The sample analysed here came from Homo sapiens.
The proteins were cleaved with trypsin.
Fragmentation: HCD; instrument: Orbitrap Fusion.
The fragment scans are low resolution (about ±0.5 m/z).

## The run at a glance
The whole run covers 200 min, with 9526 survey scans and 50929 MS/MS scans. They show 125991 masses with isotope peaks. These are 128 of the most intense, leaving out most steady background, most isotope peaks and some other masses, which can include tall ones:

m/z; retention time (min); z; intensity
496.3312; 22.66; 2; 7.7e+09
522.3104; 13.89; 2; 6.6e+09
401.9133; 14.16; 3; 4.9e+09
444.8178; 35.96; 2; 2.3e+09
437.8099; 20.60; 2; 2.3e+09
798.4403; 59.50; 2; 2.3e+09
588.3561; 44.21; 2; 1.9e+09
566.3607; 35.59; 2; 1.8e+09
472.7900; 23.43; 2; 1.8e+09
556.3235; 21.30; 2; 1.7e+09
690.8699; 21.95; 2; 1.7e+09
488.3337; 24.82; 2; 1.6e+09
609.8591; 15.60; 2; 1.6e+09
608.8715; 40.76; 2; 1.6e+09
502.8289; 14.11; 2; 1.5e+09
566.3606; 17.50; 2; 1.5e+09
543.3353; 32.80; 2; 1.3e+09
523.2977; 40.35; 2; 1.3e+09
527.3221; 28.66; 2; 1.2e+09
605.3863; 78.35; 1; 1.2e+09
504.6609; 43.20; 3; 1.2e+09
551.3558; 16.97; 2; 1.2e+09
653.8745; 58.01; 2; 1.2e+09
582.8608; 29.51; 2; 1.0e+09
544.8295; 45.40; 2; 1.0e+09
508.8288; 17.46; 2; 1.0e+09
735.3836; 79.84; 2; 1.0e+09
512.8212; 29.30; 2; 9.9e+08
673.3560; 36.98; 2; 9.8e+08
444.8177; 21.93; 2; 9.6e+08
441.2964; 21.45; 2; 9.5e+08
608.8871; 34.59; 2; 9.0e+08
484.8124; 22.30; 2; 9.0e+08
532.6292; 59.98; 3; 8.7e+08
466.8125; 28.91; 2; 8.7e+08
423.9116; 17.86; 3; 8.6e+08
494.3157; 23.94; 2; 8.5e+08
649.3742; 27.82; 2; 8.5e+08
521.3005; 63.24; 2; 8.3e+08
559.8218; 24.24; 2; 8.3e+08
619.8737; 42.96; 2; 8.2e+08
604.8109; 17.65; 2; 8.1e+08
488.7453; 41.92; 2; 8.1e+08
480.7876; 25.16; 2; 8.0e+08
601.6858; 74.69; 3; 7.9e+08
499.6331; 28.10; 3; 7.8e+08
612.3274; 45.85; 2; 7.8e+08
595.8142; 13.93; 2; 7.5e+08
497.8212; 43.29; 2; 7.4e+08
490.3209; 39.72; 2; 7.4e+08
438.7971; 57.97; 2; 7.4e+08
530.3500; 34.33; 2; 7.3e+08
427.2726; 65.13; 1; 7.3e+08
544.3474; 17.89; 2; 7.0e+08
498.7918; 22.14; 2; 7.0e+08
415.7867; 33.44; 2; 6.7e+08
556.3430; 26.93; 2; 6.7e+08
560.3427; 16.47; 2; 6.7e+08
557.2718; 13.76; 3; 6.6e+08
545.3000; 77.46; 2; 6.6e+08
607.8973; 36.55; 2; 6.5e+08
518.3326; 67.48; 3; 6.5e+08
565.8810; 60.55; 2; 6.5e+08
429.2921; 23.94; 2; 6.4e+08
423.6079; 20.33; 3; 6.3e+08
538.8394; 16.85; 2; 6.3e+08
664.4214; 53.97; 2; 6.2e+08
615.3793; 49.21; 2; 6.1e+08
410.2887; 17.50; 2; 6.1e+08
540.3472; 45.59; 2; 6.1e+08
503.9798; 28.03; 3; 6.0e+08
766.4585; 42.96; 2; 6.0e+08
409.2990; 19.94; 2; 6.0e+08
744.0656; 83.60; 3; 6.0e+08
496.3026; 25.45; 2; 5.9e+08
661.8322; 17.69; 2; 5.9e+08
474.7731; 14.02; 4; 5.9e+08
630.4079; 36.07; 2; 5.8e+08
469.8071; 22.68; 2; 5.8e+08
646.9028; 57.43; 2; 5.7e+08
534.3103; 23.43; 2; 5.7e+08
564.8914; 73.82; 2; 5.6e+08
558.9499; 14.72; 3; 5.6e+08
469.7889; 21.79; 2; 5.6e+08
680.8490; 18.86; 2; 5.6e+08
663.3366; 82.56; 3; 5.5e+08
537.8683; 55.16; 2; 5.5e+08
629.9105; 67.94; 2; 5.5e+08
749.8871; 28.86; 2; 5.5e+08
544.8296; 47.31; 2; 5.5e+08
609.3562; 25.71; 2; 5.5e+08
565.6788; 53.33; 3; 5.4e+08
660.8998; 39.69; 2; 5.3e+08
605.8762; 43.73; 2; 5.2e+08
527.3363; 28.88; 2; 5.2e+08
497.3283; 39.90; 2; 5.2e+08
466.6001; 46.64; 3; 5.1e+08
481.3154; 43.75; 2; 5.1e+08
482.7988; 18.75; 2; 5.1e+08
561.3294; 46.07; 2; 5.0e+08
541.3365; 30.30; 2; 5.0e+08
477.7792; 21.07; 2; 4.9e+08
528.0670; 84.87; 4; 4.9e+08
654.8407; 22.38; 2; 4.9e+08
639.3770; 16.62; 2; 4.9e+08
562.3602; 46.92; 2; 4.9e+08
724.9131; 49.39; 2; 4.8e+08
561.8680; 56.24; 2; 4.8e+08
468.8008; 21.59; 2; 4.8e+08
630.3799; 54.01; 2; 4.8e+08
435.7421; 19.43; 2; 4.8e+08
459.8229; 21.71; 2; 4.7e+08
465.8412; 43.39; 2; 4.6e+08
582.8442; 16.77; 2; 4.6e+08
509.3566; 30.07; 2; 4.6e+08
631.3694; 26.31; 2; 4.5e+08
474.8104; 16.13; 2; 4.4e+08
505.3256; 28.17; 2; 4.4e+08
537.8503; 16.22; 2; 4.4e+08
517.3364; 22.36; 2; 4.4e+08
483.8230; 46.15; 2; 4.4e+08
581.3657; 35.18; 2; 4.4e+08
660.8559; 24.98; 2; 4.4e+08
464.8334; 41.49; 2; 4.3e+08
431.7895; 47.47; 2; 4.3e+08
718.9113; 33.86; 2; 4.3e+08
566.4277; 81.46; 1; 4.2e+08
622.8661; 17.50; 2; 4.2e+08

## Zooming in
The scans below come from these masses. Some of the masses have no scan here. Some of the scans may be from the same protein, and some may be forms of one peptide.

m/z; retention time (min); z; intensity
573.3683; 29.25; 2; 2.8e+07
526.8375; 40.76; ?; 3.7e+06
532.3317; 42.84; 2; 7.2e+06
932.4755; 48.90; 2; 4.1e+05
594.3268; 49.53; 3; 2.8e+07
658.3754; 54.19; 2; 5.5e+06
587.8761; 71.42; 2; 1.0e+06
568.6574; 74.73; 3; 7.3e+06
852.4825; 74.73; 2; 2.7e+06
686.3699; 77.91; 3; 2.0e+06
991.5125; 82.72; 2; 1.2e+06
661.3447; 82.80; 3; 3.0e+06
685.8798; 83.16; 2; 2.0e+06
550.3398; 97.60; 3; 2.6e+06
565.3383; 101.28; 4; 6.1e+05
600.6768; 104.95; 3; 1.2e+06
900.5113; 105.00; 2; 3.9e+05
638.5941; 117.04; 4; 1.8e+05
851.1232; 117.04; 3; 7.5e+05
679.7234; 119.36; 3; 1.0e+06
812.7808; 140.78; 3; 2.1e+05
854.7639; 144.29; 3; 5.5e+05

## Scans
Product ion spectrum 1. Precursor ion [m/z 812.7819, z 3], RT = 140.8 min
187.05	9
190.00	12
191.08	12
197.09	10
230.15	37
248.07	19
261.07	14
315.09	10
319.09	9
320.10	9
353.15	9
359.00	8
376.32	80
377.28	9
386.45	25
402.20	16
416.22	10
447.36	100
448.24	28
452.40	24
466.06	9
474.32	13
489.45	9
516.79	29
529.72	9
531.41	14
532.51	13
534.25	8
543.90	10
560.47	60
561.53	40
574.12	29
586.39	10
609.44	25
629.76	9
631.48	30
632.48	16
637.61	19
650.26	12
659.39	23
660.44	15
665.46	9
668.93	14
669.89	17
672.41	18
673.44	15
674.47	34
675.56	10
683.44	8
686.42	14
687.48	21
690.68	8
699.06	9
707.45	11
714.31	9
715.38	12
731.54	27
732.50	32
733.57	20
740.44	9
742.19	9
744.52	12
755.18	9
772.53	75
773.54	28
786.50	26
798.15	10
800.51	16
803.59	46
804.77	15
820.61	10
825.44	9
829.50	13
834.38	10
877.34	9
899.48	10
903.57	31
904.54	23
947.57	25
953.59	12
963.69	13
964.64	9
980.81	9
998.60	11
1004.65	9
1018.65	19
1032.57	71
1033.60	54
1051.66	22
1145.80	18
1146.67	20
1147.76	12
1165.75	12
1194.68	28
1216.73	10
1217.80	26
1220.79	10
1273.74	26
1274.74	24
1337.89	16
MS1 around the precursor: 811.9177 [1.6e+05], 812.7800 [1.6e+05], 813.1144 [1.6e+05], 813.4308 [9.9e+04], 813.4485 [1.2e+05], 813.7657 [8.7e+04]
Candidate: (tmt)-SVDQLMELAGLSC(cam)ATAIAK(tmt)
Estimated confidence: 99%
Source protein: NAD(P)H-hydrate epimerase (NAXE, Q8NCW5)
Peak labels: 376.32 y1+ | 447.36 y2+ | 560.47 y3+ | 631.48 y4+ | 732.50 y5+ | 803.59 y6+ | 963.69 y7+ | 1220.79 y10+ | 953.59 y16++ | 531.41 b3+ | 659.39 b4+ | 772.53 b5+ | 1032.57 b7+ | 1216.73 b9+ | 1273.74 b10+ | 786.50 y6-NH3+ | 744.52 a5+ | 637.61 b10++ or y11-H2O++ | 903.57 b6+ or b15++ | 377.28 y1+ iso1 | 448.24 y2+ iso1 | 632.48 y4+ iso1 | 773.54 b5+ iso1 | 804.77 y6+ iso1 | 964.64 y7+ iso1 | 1033.60 b7+ iso1 | 1274.74 b10+ iso1

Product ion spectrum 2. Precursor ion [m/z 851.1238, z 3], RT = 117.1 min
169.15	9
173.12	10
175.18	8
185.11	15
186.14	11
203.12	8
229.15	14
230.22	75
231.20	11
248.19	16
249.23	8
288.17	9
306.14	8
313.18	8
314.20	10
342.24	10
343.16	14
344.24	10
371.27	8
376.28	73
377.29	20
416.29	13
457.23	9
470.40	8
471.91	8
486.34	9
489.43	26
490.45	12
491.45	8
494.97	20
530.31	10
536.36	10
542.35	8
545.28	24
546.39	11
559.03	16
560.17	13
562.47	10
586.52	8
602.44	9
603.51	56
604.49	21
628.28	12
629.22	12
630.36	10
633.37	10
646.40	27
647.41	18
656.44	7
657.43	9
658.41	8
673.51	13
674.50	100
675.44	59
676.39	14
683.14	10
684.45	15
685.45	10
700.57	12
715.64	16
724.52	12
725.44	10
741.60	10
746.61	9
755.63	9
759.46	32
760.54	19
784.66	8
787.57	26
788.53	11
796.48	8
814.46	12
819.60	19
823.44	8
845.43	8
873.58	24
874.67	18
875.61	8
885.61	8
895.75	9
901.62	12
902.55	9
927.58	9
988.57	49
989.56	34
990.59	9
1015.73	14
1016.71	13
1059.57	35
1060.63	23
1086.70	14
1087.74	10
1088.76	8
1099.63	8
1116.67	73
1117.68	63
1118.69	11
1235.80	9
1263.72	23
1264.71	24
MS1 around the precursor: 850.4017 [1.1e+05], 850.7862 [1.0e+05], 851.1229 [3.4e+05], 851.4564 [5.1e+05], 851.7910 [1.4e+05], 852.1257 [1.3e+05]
Candidate: (tmt)-WETLNDAGFTTANNIANLK(tmt)
Estimated confidence: 99%
Source protein: Cyclin-dependent kinase 2-interacting protein (CINP, Q9BW66)
Peak labels: 376.28 y1+ | 489.43 y2+ | 603.51 y3+ | 674.50 y4+ | 787.57 y5+ | 901.62 y6+ | 1015.73 y7+ | 1086.70 y8+ | 416.29 b1+ | 545.28 b2+ | 646.40 b3+ | 759.46 b4+ | 873.58 b5+ | 988.57 b6+ | 1059.57 b7+ | 1116.67 b8+ | 1263.72 b9+ | 683.14 b10++ | 586.52 y3-NH3+ | 656.44 y4-H2O+ | 657.43 y4-NH3+ | 724.52 b11-H2O++ | 377.29 y1+ iso1 | 546.39 b2+ iso1 | 604.49 y3+ iso1 | 760.54 b4+ iso1 | 788.53 y5+ iso1 | 902.55 y6+ iso1 | 989.56 b6+ iso1 | 1060.63 b7+ iso1 | 1087.74 y8+ iso1 | 1117.68 b8+ iso1

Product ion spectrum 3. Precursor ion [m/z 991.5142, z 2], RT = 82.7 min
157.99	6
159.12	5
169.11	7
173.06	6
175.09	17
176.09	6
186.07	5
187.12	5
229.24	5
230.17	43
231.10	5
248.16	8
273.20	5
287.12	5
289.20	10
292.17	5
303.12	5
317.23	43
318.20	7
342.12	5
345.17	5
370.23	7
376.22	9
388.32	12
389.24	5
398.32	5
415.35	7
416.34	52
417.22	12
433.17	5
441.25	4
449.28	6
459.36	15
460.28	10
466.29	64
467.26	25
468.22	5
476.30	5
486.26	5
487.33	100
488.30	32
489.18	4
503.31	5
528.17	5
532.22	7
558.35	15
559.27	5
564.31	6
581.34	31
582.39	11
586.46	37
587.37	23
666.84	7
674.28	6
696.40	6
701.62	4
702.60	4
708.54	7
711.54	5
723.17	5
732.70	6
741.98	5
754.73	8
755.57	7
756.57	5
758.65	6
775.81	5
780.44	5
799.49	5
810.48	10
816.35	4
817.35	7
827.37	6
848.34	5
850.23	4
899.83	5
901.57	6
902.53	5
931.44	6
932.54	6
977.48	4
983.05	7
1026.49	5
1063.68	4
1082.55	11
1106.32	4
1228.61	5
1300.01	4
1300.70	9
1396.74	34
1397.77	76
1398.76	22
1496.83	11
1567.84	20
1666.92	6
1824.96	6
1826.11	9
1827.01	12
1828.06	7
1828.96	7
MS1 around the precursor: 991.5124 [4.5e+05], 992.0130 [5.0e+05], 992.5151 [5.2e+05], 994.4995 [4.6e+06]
Candidate: (tmt)-SVAVPAFSQGLDDYGAR
Estimated confidence: 99%
Source protein: BAR/IMD domain-containing adapter protein 2 (BAIAP2, Q9UQB8)
Peak labels: 175.09 y1+ | 303.12 y3+ | 466.29 y4+ | 581.34 y5+ | 696.40 y6+ | 1228.61 y11+ | 1396.74 y13+ | 317.23 b1+ | 416.34 b2+ | 487.33 b3+ | 586.46 b4+ | 901.57 b7+ | 229.24 y2-NH3+ | 449.28 y4-NH3+ | 564.31 y5-NH3+ | 848.34 y8-H2O+ | 977.48 y9-NH3+ | 398.32 b2-H2O+ | 289.20 a1+ | 388.32 a2+ | 459.36 a3+ | 558.35 a4+ | 417.22 b2+ iso1 | 467.26 y4+ iso1 | 488.30 b3+ iso1 | 582.39 y5+ iso1

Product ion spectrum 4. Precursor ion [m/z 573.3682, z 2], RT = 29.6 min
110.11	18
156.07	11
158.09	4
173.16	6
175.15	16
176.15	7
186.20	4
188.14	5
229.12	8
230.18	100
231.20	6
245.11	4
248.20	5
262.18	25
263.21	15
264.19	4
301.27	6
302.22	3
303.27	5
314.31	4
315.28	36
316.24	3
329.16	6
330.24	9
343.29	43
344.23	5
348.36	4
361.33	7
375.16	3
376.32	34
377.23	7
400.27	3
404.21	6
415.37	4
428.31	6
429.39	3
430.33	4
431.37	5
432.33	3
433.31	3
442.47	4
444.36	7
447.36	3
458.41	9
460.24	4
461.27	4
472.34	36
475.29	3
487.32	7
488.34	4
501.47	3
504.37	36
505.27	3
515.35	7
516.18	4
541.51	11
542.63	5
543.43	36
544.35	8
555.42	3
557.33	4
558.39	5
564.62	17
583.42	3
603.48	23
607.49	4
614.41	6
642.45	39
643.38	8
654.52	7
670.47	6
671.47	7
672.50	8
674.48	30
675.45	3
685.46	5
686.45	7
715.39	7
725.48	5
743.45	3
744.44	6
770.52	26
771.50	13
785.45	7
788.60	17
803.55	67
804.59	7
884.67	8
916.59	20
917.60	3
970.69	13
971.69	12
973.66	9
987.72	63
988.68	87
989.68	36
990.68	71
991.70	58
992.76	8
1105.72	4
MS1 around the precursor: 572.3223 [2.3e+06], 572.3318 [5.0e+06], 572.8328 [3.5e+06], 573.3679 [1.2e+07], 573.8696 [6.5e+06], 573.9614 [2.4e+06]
Candidate: unknown

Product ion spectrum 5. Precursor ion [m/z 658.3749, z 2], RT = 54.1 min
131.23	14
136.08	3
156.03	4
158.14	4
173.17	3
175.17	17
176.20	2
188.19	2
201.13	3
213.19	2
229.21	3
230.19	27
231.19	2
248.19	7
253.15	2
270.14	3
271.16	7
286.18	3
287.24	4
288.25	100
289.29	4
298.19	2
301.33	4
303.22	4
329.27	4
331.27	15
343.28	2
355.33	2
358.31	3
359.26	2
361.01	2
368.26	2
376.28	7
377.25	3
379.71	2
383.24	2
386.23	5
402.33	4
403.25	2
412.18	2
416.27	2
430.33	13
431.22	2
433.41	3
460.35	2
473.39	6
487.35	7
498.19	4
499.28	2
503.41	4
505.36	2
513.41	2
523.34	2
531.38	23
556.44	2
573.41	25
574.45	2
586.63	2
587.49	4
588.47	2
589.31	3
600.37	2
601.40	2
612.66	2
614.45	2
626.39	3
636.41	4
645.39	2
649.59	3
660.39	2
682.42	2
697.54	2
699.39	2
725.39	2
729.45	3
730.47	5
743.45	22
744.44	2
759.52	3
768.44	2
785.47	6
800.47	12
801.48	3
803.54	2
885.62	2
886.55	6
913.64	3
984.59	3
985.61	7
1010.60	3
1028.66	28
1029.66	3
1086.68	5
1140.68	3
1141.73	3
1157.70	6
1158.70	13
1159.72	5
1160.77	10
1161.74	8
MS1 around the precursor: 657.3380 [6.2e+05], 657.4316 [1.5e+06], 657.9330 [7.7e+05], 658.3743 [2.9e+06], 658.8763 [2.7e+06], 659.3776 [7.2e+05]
Candidate: (tmt)-TVTPDGIDLR
Estimated confidence: 99%
Source protein: Carnitine O-palmitoyltransferase 1, liver isoform (CPT1A, P50416)
Peak labels: 175.17 y1+ | 288.25 y2+ | 403.25 y3+ | 573.41 y5+ | 785.47 y7+ | 886.55 y8+ | 985.61 y9+ | 331.27 b1+ | 430.33 b2+ | 531.38 b3+ | 743.45 b5+ | 800.47 b6+ | 913.64 b7+ | 1028.66 b8+ | 158.14 y1-NH3+ | 386.23 y3-NH3+ | 768.44 y7-NH3+ | 513.41 b3-H2O+ | 1010.60 b8-H2O+ | 303.22 a1+ | 402.33 a2+ | 503.41 a3+ | 885.62 a7+ | 431.22 b2+ iso1 | 574.45 y5+ iso1 | 744.44 b5+ iso1 | 801.48 b6+ iso1 | 1029.66 b8+ iso1

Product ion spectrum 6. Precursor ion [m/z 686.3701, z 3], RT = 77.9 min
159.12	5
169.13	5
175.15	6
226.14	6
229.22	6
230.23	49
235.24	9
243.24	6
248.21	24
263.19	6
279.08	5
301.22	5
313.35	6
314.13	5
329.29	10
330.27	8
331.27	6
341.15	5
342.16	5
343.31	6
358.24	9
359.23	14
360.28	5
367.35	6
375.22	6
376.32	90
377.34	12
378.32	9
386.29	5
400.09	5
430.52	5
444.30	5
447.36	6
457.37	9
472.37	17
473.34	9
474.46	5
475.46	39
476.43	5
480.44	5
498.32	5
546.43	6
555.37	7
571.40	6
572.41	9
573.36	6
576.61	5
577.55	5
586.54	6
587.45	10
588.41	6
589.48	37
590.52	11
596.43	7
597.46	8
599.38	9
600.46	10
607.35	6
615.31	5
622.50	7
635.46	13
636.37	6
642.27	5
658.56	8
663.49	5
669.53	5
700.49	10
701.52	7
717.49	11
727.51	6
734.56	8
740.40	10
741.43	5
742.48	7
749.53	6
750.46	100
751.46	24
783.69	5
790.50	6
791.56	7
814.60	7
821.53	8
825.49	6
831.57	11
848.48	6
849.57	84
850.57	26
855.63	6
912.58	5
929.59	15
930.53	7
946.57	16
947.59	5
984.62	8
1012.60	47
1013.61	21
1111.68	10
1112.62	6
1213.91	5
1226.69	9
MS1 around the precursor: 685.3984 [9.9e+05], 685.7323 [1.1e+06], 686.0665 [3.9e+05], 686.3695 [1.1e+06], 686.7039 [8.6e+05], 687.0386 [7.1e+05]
Candidate: (tmt)-ELYDVYVDNQNVK(tmt)
Estimated confidence: 99%
Source protein: DENN domain-containing protein 11 (DENND11, A4D1U4)
Peak labels: 376.32 y1+ | 475.46 y2+ | 589.48 y3+ | 717.49 y4+ | 831.57 y5+ | 946.57 y6+ | 472.37 b2+ | 635.46 b3+ | 750.46 b4+ | 849.57 b5+ | 1012.60 b6+ | 1111.68 b7+ | 1226.69 b8+ | 457.37 y2-H2O+ | 572.41 y3-NH3+ | 700.49 y4-NH3+ | 929.59 y6-NH3+ | 821.53 a5+ | 377.34 y1+ iso1 | 476.43 y2+ iso1 | 590.52 y3+ iso1 | 636.37 b3+ iso1 | 751.46 b4+ iso1 | 850.57 b5+ iso1 | 930.53 y6-NH3+ iso1 | 947.59 y6+ iso1 | 1013.61 b6+ iso1 | 1112.62 b7+ iso1

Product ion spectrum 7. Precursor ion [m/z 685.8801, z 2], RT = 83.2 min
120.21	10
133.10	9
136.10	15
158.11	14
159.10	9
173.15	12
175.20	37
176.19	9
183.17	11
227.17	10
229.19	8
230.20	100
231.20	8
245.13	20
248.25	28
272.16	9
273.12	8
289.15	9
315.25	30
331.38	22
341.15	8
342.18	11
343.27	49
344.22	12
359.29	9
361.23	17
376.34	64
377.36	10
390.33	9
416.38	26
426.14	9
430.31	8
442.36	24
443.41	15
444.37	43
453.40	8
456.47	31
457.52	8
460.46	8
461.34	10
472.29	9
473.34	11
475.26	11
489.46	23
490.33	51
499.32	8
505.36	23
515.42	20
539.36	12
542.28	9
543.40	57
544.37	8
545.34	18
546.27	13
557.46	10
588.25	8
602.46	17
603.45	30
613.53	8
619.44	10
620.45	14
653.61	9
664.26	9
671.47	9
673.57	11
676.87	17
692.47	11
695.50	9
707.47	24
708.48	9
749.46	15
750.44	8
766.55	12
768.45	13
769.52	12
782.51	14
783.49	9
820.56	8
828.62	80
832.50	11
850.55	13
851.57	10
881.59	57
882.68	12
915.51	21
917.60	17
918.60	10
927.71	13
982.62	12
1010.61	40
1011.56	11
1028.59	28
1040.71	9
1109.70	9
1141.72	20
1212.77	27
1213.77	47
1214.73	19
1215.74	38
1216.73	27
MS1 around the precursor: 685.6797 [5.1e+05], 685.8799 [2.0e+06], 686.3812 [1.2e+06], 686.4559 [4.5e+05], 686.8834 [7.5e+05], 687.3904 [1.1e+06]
Candidate: (tmt)-LLFYDEVSR
Estimated confidence: 99%
Source protein: Serine/threonine-protein kinase 11-interacting protein (STK11IP, Q8N1F8)
Peak labels: 175.20 y1+ | 361.23 y3+ | 490.33 y4+ | 768.45 y6+ | 915.51 y7+ | 1028.59 y8+ | 343.27 b1+ | 456.47 b2+ | 603.45 b3+ | 766.55 b4+ | 881.59 b5+ | 1010.61 b6+ | 1109.70 b7+ | 158.11 y1-NH3+ | 472.29 y4-H2O+ | 473.34 y4-NH3+ | 315.25 a1+ | 676.87 precursor-H2O++ | 120.21 imm(F) | 136.10 imm(Y) | 457.52 b2+ iso1 | 882.68 b5+ iso1

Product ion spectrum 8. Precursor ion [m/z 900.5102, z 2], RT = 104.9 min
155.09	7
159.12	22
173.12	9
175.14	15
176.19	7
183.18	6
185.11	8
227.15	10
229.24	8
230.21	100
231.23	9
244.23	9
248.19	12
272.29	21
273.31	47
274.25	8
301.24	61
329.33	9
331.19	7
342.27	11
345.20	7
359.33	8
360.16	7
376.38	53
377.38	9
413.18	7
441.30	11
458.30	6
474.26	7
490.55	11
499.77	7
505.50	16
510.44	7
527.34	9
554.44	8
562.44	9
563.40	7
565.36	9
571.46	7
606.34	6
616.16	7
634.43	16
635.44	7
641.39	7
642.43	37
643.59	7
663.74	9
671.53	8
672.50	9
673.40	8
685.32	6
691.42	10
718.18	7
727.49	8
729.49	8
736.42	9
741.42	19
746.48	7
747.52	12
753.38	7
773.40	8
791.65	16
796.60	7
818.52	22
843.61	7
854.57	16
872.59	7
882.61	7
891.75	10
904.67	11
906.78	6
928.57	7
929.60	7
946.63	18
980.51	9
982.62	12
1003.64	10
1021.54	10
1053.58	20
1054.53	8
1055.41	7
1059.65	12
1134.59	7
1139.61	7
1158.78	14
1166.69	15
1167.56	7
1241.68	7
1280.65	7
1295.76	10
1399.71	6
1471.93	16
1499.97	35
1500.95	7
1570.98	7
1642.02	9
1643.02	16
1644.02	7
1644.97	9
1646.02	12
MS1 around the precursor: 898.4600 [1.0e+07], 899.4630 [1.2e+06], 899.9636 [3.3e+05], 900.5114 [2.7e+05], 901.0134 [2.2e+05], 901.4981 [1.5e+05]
Candidate: (tmt)-APEDVIQALEEK(tmt)
Estimated confidence: 99%
Source protein: RNA N(6)-adenosine-methyltransferase METTL16 (METTL16, Q86W50)
Peak labels: 376.38 y1+ | 505.50 y2+ | 634.43 y3+ | 747.52 y4+ | 818.52 y5+ | 946.63 y6+ | 1059.65 y7+ | 1158.78 y8+ | 1499.97 y11+ | 301.24 b1+ | 527.34 b3+ | 642.43 b4+ | 741.42 b5+ | 854.57 b6+ | 982.62 b7+ | 1053.58 b8+ | 1166.69 b9+ | 1295.76 b10+ | 359.33 y1-NH3+ | 729.49 y4-H2O+ | 928.57 y6-H2O+ | 273.31 a1+ | 891.75 precursor-H2O++ | 377.38 y1+ iso1 | 635.44 y3+ iso1 | 643.59 b4+ iso1 | 1054.53 b8+ iso1 | 1167.56 b9+ iso1 | 1500.95 y11+ iso1

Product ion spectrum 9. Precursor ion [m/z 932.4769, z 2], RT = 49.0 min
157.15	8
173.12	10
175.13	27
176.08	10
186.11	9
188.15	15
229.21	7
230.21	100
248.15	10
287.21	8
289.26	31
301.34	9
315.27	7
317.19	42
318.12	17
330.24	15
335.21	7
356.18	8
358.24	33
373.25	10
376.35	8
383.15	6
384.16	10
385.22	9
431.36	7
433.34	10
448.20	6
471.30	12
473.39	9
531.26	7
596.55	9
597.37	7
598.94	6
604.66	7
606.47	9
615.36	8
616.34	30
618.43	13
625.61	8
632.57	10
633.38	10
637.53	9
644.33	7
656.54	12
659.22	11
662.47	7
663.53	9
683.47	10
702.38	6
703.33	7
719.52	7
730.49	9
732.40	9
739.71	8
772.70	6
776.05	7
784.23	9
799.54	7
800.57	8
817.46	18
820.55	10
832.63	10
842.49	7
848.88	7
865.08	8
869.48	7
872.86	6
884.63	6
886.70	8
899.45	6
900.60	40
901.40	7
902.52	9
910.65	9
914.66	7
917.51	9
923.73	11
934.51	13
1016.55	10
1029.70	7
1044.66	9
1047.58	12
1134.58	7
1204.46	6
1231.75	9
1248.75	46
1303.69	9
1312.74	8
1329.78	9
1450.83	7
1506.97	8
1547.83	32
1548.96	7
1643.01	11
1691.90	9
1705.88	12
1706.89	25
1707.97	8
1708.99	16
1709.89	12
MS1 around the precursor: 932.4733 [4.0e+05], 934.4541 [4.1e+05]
Candidate: (tmt)-SPSDNSLNTTGIIC(cam)R
Estimated confidence: 99%
Source protein: Trafficking protein particle complex subunit 10 (TRAPPC10, P48553)
Peak labels: 175.13 y1+ | 335.21 y2+ | 448.20 y3+ | 618.43 y5+ | 719.52 y6+ | 820.55 y7+ | 934.51 y8+ | 1047.58 y9+ | 1134.58 y10+ | 1248.75 y11+ | 1450.83 y13+ | 1547.83 y14+ | 317.19 b1+ | 616.34 b4+ | 730.49 b5+ | 817.46 b6+ | 1044.66 b8+ | 1303.69 b11+ | 157.15 y1-H2O+ | 431.36 y3-NH3+ | 917.51 y8-NH3+ | 1029.70 y9-H2O+ | 799.54 b6-H2O+ | 289.26 a1+ | 473.39 a3+ | 902.52 a7+ | 1016.55 a8+ | 923.73 precursor-H2O++ | 1548.96 y14+ iso1

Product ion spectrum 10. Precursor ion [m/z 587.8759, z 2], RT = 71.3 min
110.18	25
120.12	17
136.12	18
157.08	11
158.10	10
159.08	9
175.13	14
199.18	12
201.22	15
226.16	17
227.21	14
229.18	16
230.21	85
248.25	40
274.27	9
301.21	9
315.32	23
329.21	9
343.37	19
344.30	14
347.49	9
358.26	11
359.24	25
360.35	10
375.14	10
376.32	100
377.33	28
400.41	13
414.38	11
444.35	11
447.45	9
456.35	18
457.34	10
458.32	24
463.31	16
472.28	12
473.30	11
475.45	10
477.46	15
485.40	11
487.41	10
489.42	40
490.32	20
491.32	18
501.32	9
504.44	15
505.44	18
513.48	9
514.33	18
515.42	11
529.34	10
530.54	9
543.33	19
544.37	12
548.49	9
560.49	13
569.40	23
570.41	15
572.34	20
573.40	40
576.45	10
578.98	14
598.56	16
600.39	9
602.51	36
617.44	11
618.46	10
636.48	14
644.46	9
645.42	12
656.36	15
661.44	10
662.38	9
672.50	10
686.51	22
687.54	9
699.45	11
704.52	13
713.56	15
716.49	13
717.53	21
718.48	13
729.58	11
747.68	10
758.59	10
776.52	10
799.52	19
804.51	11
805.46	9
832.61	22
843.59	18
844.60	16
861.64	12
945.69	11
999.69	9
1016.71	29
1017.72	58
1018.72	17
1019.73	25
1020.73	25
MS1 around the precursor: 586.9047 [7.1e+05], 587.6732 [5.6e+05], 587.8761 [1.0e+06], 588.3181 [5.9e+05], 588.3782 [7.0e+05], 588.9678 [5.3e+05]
Candidate: none found

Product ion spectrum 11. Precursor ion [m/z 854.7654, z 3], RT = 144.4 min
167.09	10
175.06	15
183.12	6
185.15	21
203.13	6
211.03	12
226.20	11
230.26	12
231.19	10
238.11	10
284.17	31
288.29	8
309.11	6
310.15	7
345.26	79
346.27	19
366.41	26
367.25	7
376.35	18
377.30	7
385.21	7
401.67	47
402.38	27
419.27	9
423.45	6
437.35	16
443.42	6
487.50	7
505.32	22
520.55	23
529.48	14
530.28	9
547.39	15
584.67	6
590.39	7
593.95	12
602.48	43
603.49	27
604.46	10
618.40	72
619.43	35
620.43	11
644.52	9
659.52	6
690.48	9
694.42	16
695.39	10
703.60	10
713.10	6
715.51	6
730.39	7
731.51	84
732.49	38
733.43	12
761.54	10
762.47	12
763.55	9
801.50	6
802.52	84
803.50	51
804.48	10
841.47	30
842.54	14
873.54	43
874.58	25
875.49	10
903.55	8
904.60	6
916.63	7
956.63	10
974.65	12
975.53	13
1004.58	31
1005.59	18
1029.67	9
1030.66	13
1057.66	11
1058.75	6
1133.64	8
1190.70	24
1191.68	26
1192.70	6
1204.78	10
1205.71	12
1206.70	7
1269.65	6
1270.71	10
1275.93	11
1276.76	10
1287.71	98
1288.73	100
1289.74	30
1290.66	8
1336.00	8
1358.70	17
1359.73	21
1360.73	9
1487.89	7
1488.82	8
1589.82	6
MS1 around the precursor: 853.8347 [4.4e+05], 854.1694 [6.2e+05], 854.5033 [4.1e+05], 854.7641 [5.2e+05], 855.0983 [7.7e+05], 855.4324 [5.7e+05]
Candidate: (tmt)-DGTVTVRYAPSEAGLHEM(ox)DIR
Estimated confidence: 40%
Source protein: Filamin-A (FLNA, P21333), if the peptide is right
Peak labels: 175.06 y1+ | 288.29 y2+ | 1057.66 y9+ | 529.48 y9++ | 593.95 y10++ | 1030.66 y18++ | 345.26 b1+ | 602.48 b4+ | 802.52 b6+ | 1359.73 b11-NH3+ | 1487.89 b12-H2O+ | 1488.82 b12-NH3+ | 803.50 b6+ iso1 | 1058.75 y9+ iso1 | 1360.73 b11-NH3+ iso1

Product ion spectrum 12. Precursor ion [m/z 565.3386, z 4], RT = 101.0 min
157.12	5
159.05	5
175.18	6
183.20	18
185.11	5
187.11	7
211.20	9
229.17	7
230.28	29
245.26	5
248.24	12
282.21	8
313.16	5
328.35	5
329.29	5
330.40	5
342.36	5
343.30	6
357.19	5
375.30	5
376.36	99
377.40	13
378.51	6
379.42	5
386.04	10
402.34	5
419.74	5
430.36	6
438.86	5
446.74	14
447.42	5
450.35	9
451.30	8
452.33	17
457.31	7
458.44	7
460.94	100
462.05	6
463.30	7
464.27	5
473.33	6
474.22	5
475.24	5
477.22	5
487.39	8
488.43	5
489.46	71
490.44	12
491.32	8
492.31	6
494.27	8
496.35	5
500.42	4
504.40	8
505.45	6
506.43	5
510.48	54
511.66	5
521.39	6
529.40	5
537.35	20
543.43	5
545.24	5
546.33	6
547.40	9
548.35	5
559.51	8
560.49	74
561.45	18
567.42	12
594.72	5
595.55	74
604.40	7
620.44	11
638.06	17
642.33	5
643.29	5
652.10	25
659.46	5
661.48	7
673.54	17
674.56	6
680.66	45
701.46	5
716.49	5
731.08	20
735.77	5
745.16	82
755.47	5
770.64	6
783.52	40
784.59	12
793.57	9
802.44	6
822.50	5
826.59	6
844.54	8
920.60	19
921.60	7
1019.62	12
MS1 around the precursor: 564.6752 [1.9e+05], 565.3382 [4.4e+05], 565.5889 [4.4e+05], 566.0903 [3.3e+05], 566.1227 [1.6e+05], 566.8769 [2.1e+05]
Candidate: (tmt)-QVYYHVLGLGEPLALK(tmt)
Estimated confidence: 99%
Source protein: Nurim (NRM, Q8IXM6)
Peak labels: 376.36 y1+ | 489.46 y2+ | 560.49 y3+ | 673.54 y4+ | 770.64 y5+ | 386.04 y5++ | 450.35 y6++ | 547.40 y13+++ | 457.31 b2+ | 783.52 b4+ | 920.60 b5+ | 460.94 b5++ | 1019.62 b6+ | 510.48 b6++ | 595.55 b8++ | 652.10 b9++ | 680.66 b10++ | 745.16 b11++ | 793.57 b12++ | 543.43 y3-NH3+ | 620.44 b3+ or y10++ | 377.40 y1+ iso1 | 490.44 y2+ iso1 | 561.45 y3+ iso1 | 674.56 y4+ iso1 | 784.59 b4+ iso1 | 921.60 b5+ iso1

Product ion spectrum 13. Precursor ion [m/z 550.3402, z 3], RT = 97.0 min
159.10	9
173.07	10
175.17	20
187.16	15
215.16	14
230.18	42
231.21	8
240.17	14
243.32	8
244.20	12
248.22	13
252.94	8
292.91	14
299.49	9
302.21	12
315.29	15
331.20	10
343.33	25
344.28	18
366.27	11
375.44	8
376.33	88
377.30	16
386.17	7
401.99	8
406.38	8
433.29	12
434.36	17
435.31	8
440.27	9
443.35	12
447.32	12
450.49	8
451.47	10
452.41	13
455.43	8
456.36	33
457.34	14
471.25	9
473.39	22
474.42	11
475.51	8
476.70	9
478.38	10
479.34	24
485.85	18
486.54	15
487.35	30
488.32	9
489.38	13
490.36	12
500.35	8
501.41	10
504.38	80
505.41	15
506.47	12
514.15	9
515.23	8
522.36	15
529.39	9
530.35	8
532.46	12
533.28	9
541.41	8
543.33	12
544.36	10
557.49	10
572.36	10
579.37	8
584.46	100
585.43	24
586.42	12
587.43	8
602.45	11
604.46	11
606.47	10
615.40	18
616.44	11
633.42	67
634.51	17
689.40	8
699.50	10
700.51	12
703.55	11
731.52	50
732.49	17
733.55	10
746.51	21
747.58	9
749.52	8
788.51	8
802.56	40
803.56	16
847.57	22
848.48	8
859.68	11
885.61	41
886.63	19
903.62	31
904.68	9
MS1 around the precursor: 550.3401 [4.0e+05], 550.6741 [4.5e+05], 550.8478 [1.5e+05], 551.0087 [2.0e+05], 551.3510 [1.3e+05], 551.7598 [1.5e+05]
Candidate: (tmt)-ILQFATLEQK(tmt)
Estimated confidence: 99%
Source protein: GAS2-like protein 3 (GAS2L3, Q86XJ1)
Peak labels: 376.33 y1+ | 504.38 y2+ | 252.94 y2++ | 633.42 y3+ | 746.51 y4+ | 847.57 y5+ | 343.33 b1+ | 456.36 b2+ | 584.46 b3+ | 731.52 b4+ | 802.56 b5+ | 401.99 b5++ | 903.62 b6+ | 452.41 b6++ | 487.35 y2-NH3+ | 615.40 y3-H2O+ | 885.61 b6-H2O+ | 315.29 a1+ | 377.30 y1+ iso1 | 457.34 b2+ iso1 | 488.32 y2-NH3+ iso1 | 505.41 y2+ iso1 | 585.43 b3+ iso1 | 634.51 y3+ iso1 | 732.49 b4+ iso1 | 747.58 y4+ iso1 | 803.56 b5+ iso1 | 848.48 y5+ iso1 | 886.63 b6-H2O+ iso1 | 904.68 b6+ iso1

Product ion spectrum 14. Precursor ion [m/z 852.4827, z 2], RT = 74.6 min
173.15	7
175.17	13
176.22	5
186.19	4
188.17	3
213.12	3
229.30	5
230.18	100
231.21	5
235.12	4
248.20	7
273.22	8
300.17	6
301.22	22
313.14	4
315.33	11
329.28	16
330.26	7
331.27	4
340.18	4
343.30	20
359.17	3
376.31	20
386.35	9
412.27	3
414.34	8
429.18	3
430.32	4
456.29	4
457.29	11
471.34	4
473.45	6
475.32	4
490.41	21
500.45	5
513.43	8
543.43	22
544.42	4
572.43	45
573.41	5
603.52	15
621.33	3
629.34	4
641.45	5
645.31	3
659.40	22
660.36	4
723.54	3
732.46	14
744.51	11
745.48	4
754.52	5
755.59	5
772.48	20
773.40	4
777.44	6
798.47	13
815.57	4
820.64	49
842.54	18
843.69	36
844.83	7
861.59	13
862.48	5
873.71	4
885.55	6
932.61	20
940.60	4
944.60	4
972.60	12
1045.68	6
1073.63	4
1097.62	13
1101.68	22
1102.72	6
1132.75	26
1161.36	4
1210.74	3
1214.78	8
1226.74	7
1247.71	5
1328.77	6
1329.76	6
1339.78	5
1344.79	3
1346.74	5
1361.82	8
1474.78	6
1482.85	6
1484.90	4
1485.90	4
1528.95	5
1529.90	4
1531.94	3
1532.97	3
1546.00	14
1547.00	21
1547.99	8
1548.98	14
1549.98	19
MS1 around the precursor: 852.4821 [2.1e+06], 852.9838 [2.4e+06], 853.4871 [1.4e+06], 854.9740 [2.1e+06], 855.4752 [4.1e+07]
Candidate: (tmt)-LNDSIAEELNK(tmt)
Estimated confidence: 99%
Source protein: DNA-directed RNA polymerase III subunit RPC8 (POLR3H, Q9Y535)
Peak labels: 376.31 y1+ | 490.41 y2+ | 603.52 y3+ | 732.46 y4+ | 861.59 y5+ | 932.61 y6+ | 1045.68 y7+ | 1132.75 y8+ | 1247.71 y9+ | 1361.82 y10+ | 343.30 b1+ | 457.29 b2+ | 572.43 b3+ | 659.40 b4+ | 772.48 b5+ | 972.60 b7+ | 1101.68 b8+ | 1214.78 b9+ | 1328.77 b10+ | 473.45 y2-NH3+ | 1344.79 y10-NH3+ | 641.45 b4-H2O+ | 754.52 b5-H2O+ | 315.33 a1+ | 744.51 a5+ | 815.57 a6+ | 944.60 a7+ | 1073.63 a8+ | 843.69 precursor-H2O++ | 573.41 b3+ iso1 | 660.36 b4+ iso1 | 773.40 b5+ iso1 | 862.48 y5+ iso1 | 1102.72 b8+ iso1 | 1329.76 b10+ iso1

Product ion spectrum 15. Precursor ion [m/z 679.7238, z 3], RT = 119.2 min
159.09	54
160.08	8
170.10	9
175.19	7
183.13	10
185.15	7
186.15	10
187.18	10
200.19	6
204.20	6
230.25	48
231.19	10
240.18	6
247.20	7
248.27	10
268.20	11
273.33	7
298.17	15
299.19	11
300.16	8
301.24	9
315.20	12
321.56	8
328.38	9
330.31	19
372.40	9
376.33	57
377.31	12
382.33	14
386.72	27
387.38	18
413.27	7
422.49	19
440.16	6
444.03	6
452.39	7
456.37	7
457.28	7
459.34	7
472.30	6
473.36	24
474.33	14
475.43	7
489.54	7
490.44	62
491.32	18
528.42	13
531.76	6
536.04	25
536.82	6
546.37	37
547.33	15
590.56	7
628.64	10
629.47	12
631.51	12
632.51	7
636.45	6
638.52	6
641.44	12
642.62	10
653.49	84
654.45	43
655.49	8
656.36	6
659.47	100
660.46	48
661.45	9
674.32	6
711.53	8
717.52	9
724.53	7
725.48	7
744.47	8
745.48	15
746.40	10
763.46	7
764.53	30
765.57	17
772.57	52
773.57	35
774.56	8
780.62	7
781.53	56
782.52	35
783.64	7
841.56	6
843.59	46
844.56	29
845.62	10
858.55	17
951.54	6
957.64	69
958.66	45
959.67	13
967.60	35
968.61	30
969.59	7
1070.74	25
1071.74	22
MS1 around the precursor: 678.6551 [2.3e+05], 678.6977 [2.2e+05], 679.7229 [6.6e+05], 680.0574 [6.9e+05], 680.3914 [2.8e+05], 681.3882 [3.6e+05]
Candidate: (tmt)-AASSLLANLWQYNK(tmt)
Estimated confidence: 99%
Source protein: Plakophilin-3 (PKP3, Q9Y446)
Peak labels: 376.33 y1+ | 490.44 y2+ | 653.49 y3+ | 781.53 y4+ | 967.60 y5+ | 301.24 b1+ | 372.40 b2+ | 459.34 b3+ | 546.37 b4+ | 659.47 b5+ | 772.57 b6+ | 843.59 b7+ | 422.49 b7++ | 957.64 b8+ | 1070.74 b9+ | 536.04 b9++ | 473.36 y2-NH3+ | 636.45 y3-NH3+ | 764.53 y4-NH3+ | 528.42 b4-H2O+ | 641.44 b5-H2O+ | 273.33 a1+ | 631.51 a5+ | 159.09 imm(W) | 377.31 y1+ iso1 | 491.32 y2+ iso1 | 547.33 b4+ iso1 | 654.45 y3+ iso1 | 660.46 b5+ iso1 | 765.57 y4-NH3+ iso1 | 782.52 y4+ iso1 | 844.56 b7+ iso1 | 958.66 b8+ iso1

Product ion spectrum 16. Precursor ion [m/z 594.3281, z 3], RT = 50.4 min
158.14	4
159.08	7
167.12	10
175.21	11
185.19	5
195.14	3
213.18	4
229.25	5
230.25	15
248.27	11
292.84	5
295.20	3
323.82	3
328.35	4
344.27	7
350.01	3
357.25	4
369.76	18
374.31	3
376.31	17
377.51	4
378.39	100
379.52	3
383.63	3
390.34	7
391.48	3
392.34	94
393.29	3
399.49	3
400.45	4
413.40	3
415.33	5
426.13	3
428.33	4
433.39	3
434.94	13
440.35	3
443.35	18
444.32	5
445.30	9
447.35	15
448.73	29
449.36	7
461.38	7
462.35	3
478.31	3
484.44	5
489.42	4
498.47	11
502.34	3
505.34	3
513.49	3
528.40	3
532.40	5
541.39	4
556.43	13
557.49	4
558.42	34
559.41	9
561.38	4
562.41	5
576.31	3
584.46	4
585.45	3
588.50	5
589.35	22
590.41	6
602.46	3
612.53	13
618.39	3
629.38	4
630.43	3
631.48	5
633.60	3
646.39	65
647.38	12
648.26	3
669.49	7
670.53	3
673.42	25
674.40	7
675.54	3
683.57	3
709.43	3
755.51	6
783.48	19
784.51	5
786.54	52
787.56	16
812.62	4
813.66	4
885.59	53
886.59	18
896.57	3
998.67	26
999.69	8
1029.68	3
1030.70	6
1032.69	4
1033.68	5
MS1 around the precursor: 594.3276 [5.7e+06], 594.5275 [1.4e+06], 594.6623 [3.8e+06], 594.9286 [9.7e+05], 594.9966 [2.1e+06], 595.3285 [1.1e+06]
Candidate: (tmt)-C(cam)AQGHLVLDLAQAR
Estimated confidence: 99%
Source protein: von Willebrand factor A domain-containing protein 5B2 (VWA5B2, Q8N398)
Peak labels: 175.21 y1+ | 374.31 y3+ | 445.30 y4+ | 558.42 y5+ | 673.42 y6+ | 786.54 y7+ | 885.59 y8+ | 998.67 y9+ | 390.34 b1+ | 461.38 b2+ | 589.35 b3+ | 646.39 b4+ | 783.48 b5+ | 392.34 b5++ | 896.57 b6+ | 448.73 b6++ | 498.47 b7++ | 612.53 b9++ | 229.25 y2-NH3+ | 428.33 y4-NH3+ | 541.39 y5-NH3+ | 629.38 b4-NH3+ | 561.38 a3+ | 443.35 y8++ or b2-H2O+ | 462.35 b2+ iso1 | 559.41 y5+ iso1 | 590.41 b3+ iso1 | 647.38 b4+ iso1 | 674.40 y6+ iso1 | 784.51 b5+ iso1 | 787.56 y7+ iso1 | 886.59 y8+ iso1 | 999.69 y9+ iso1

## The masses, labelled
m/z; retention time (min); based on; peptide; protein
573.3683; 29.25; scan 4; not assigned; -
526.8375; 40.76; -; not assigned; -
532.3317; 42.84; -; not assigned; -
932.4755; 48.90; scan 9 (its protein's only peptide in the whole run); (tmt)-SPSDNSLNTTGIIC(cam)R; TRAPPC10 (rests on one peptide)
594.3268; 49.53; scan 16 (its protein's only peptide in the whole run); (tmt)-C(cam)AQGHLVLDLAQAR; VWA5B2 (rests on one peptide)
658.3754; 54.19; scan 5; (tmt)-TVTPDGIDLR; CPT1A
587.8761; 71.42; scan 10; not assigned; -
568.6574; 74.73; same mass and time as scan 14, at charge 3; (tmt)-LNDSIAEELNK(tmt); POLR3H
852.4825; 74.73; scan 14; (tmt)-LNDSIAEELNK(tmt); POLR3H
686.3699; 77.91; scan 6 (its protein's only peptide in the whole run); (tmt)-ELYDVYVDNQNVK(tmt); DENND11 (rests on one peptide)
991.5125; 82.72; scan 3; (tmt)-SVAVPAFSQGLDDYGAR; BAIAP2
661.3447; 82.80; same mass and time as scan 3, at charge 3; (tmt)-SVAVPAFSQGLDDYGAR; BAIAP2
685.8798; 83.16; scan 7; (tmt)-LLFYDEVSR; STK11IP
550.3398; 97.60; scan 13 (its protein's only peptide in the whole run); (tmt)-ILQFATLEQK(tmt); GAS2L3 (rests on one peptide)
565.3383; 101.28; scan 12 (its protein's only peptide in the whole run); (tmt)-QVYYHVLGLGEPLALK(tmt); NRM (rests on one peptide)
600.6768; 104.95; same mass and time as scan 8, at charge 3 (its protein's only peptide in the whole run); (tmt)-APEDVIQALEEK(tmt); METTL16 (rests on one peptide)
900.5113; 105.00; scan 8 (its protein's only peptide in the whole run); (tmt)-APEDVIQALEEK(tmt); METTL16 (rests on one peptide)
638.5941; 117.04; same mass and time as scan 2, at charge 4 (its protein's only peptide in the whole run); (tmt)-WETLNDAGFTTANNIANLK(tmt); CINP (rests on one peptide)
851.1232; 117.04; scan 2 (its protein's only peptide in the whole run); (tmt)-WETLNDAGFTTANNIANLK(tmt); CINP (rests on one peptide)
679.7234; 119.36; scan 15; (tmt)-AASSLLANLWQYNK(tmt); PKP3
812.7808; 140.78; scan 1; (tmt)-SVDQLMELAGLSC(cam)ATAIAK(tmt); NAXE
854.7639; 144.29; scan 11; (tmt)-DGTVTVRYAPSEAGLHEM(ox)DIR (only a guess); FLNA, if the peptide is right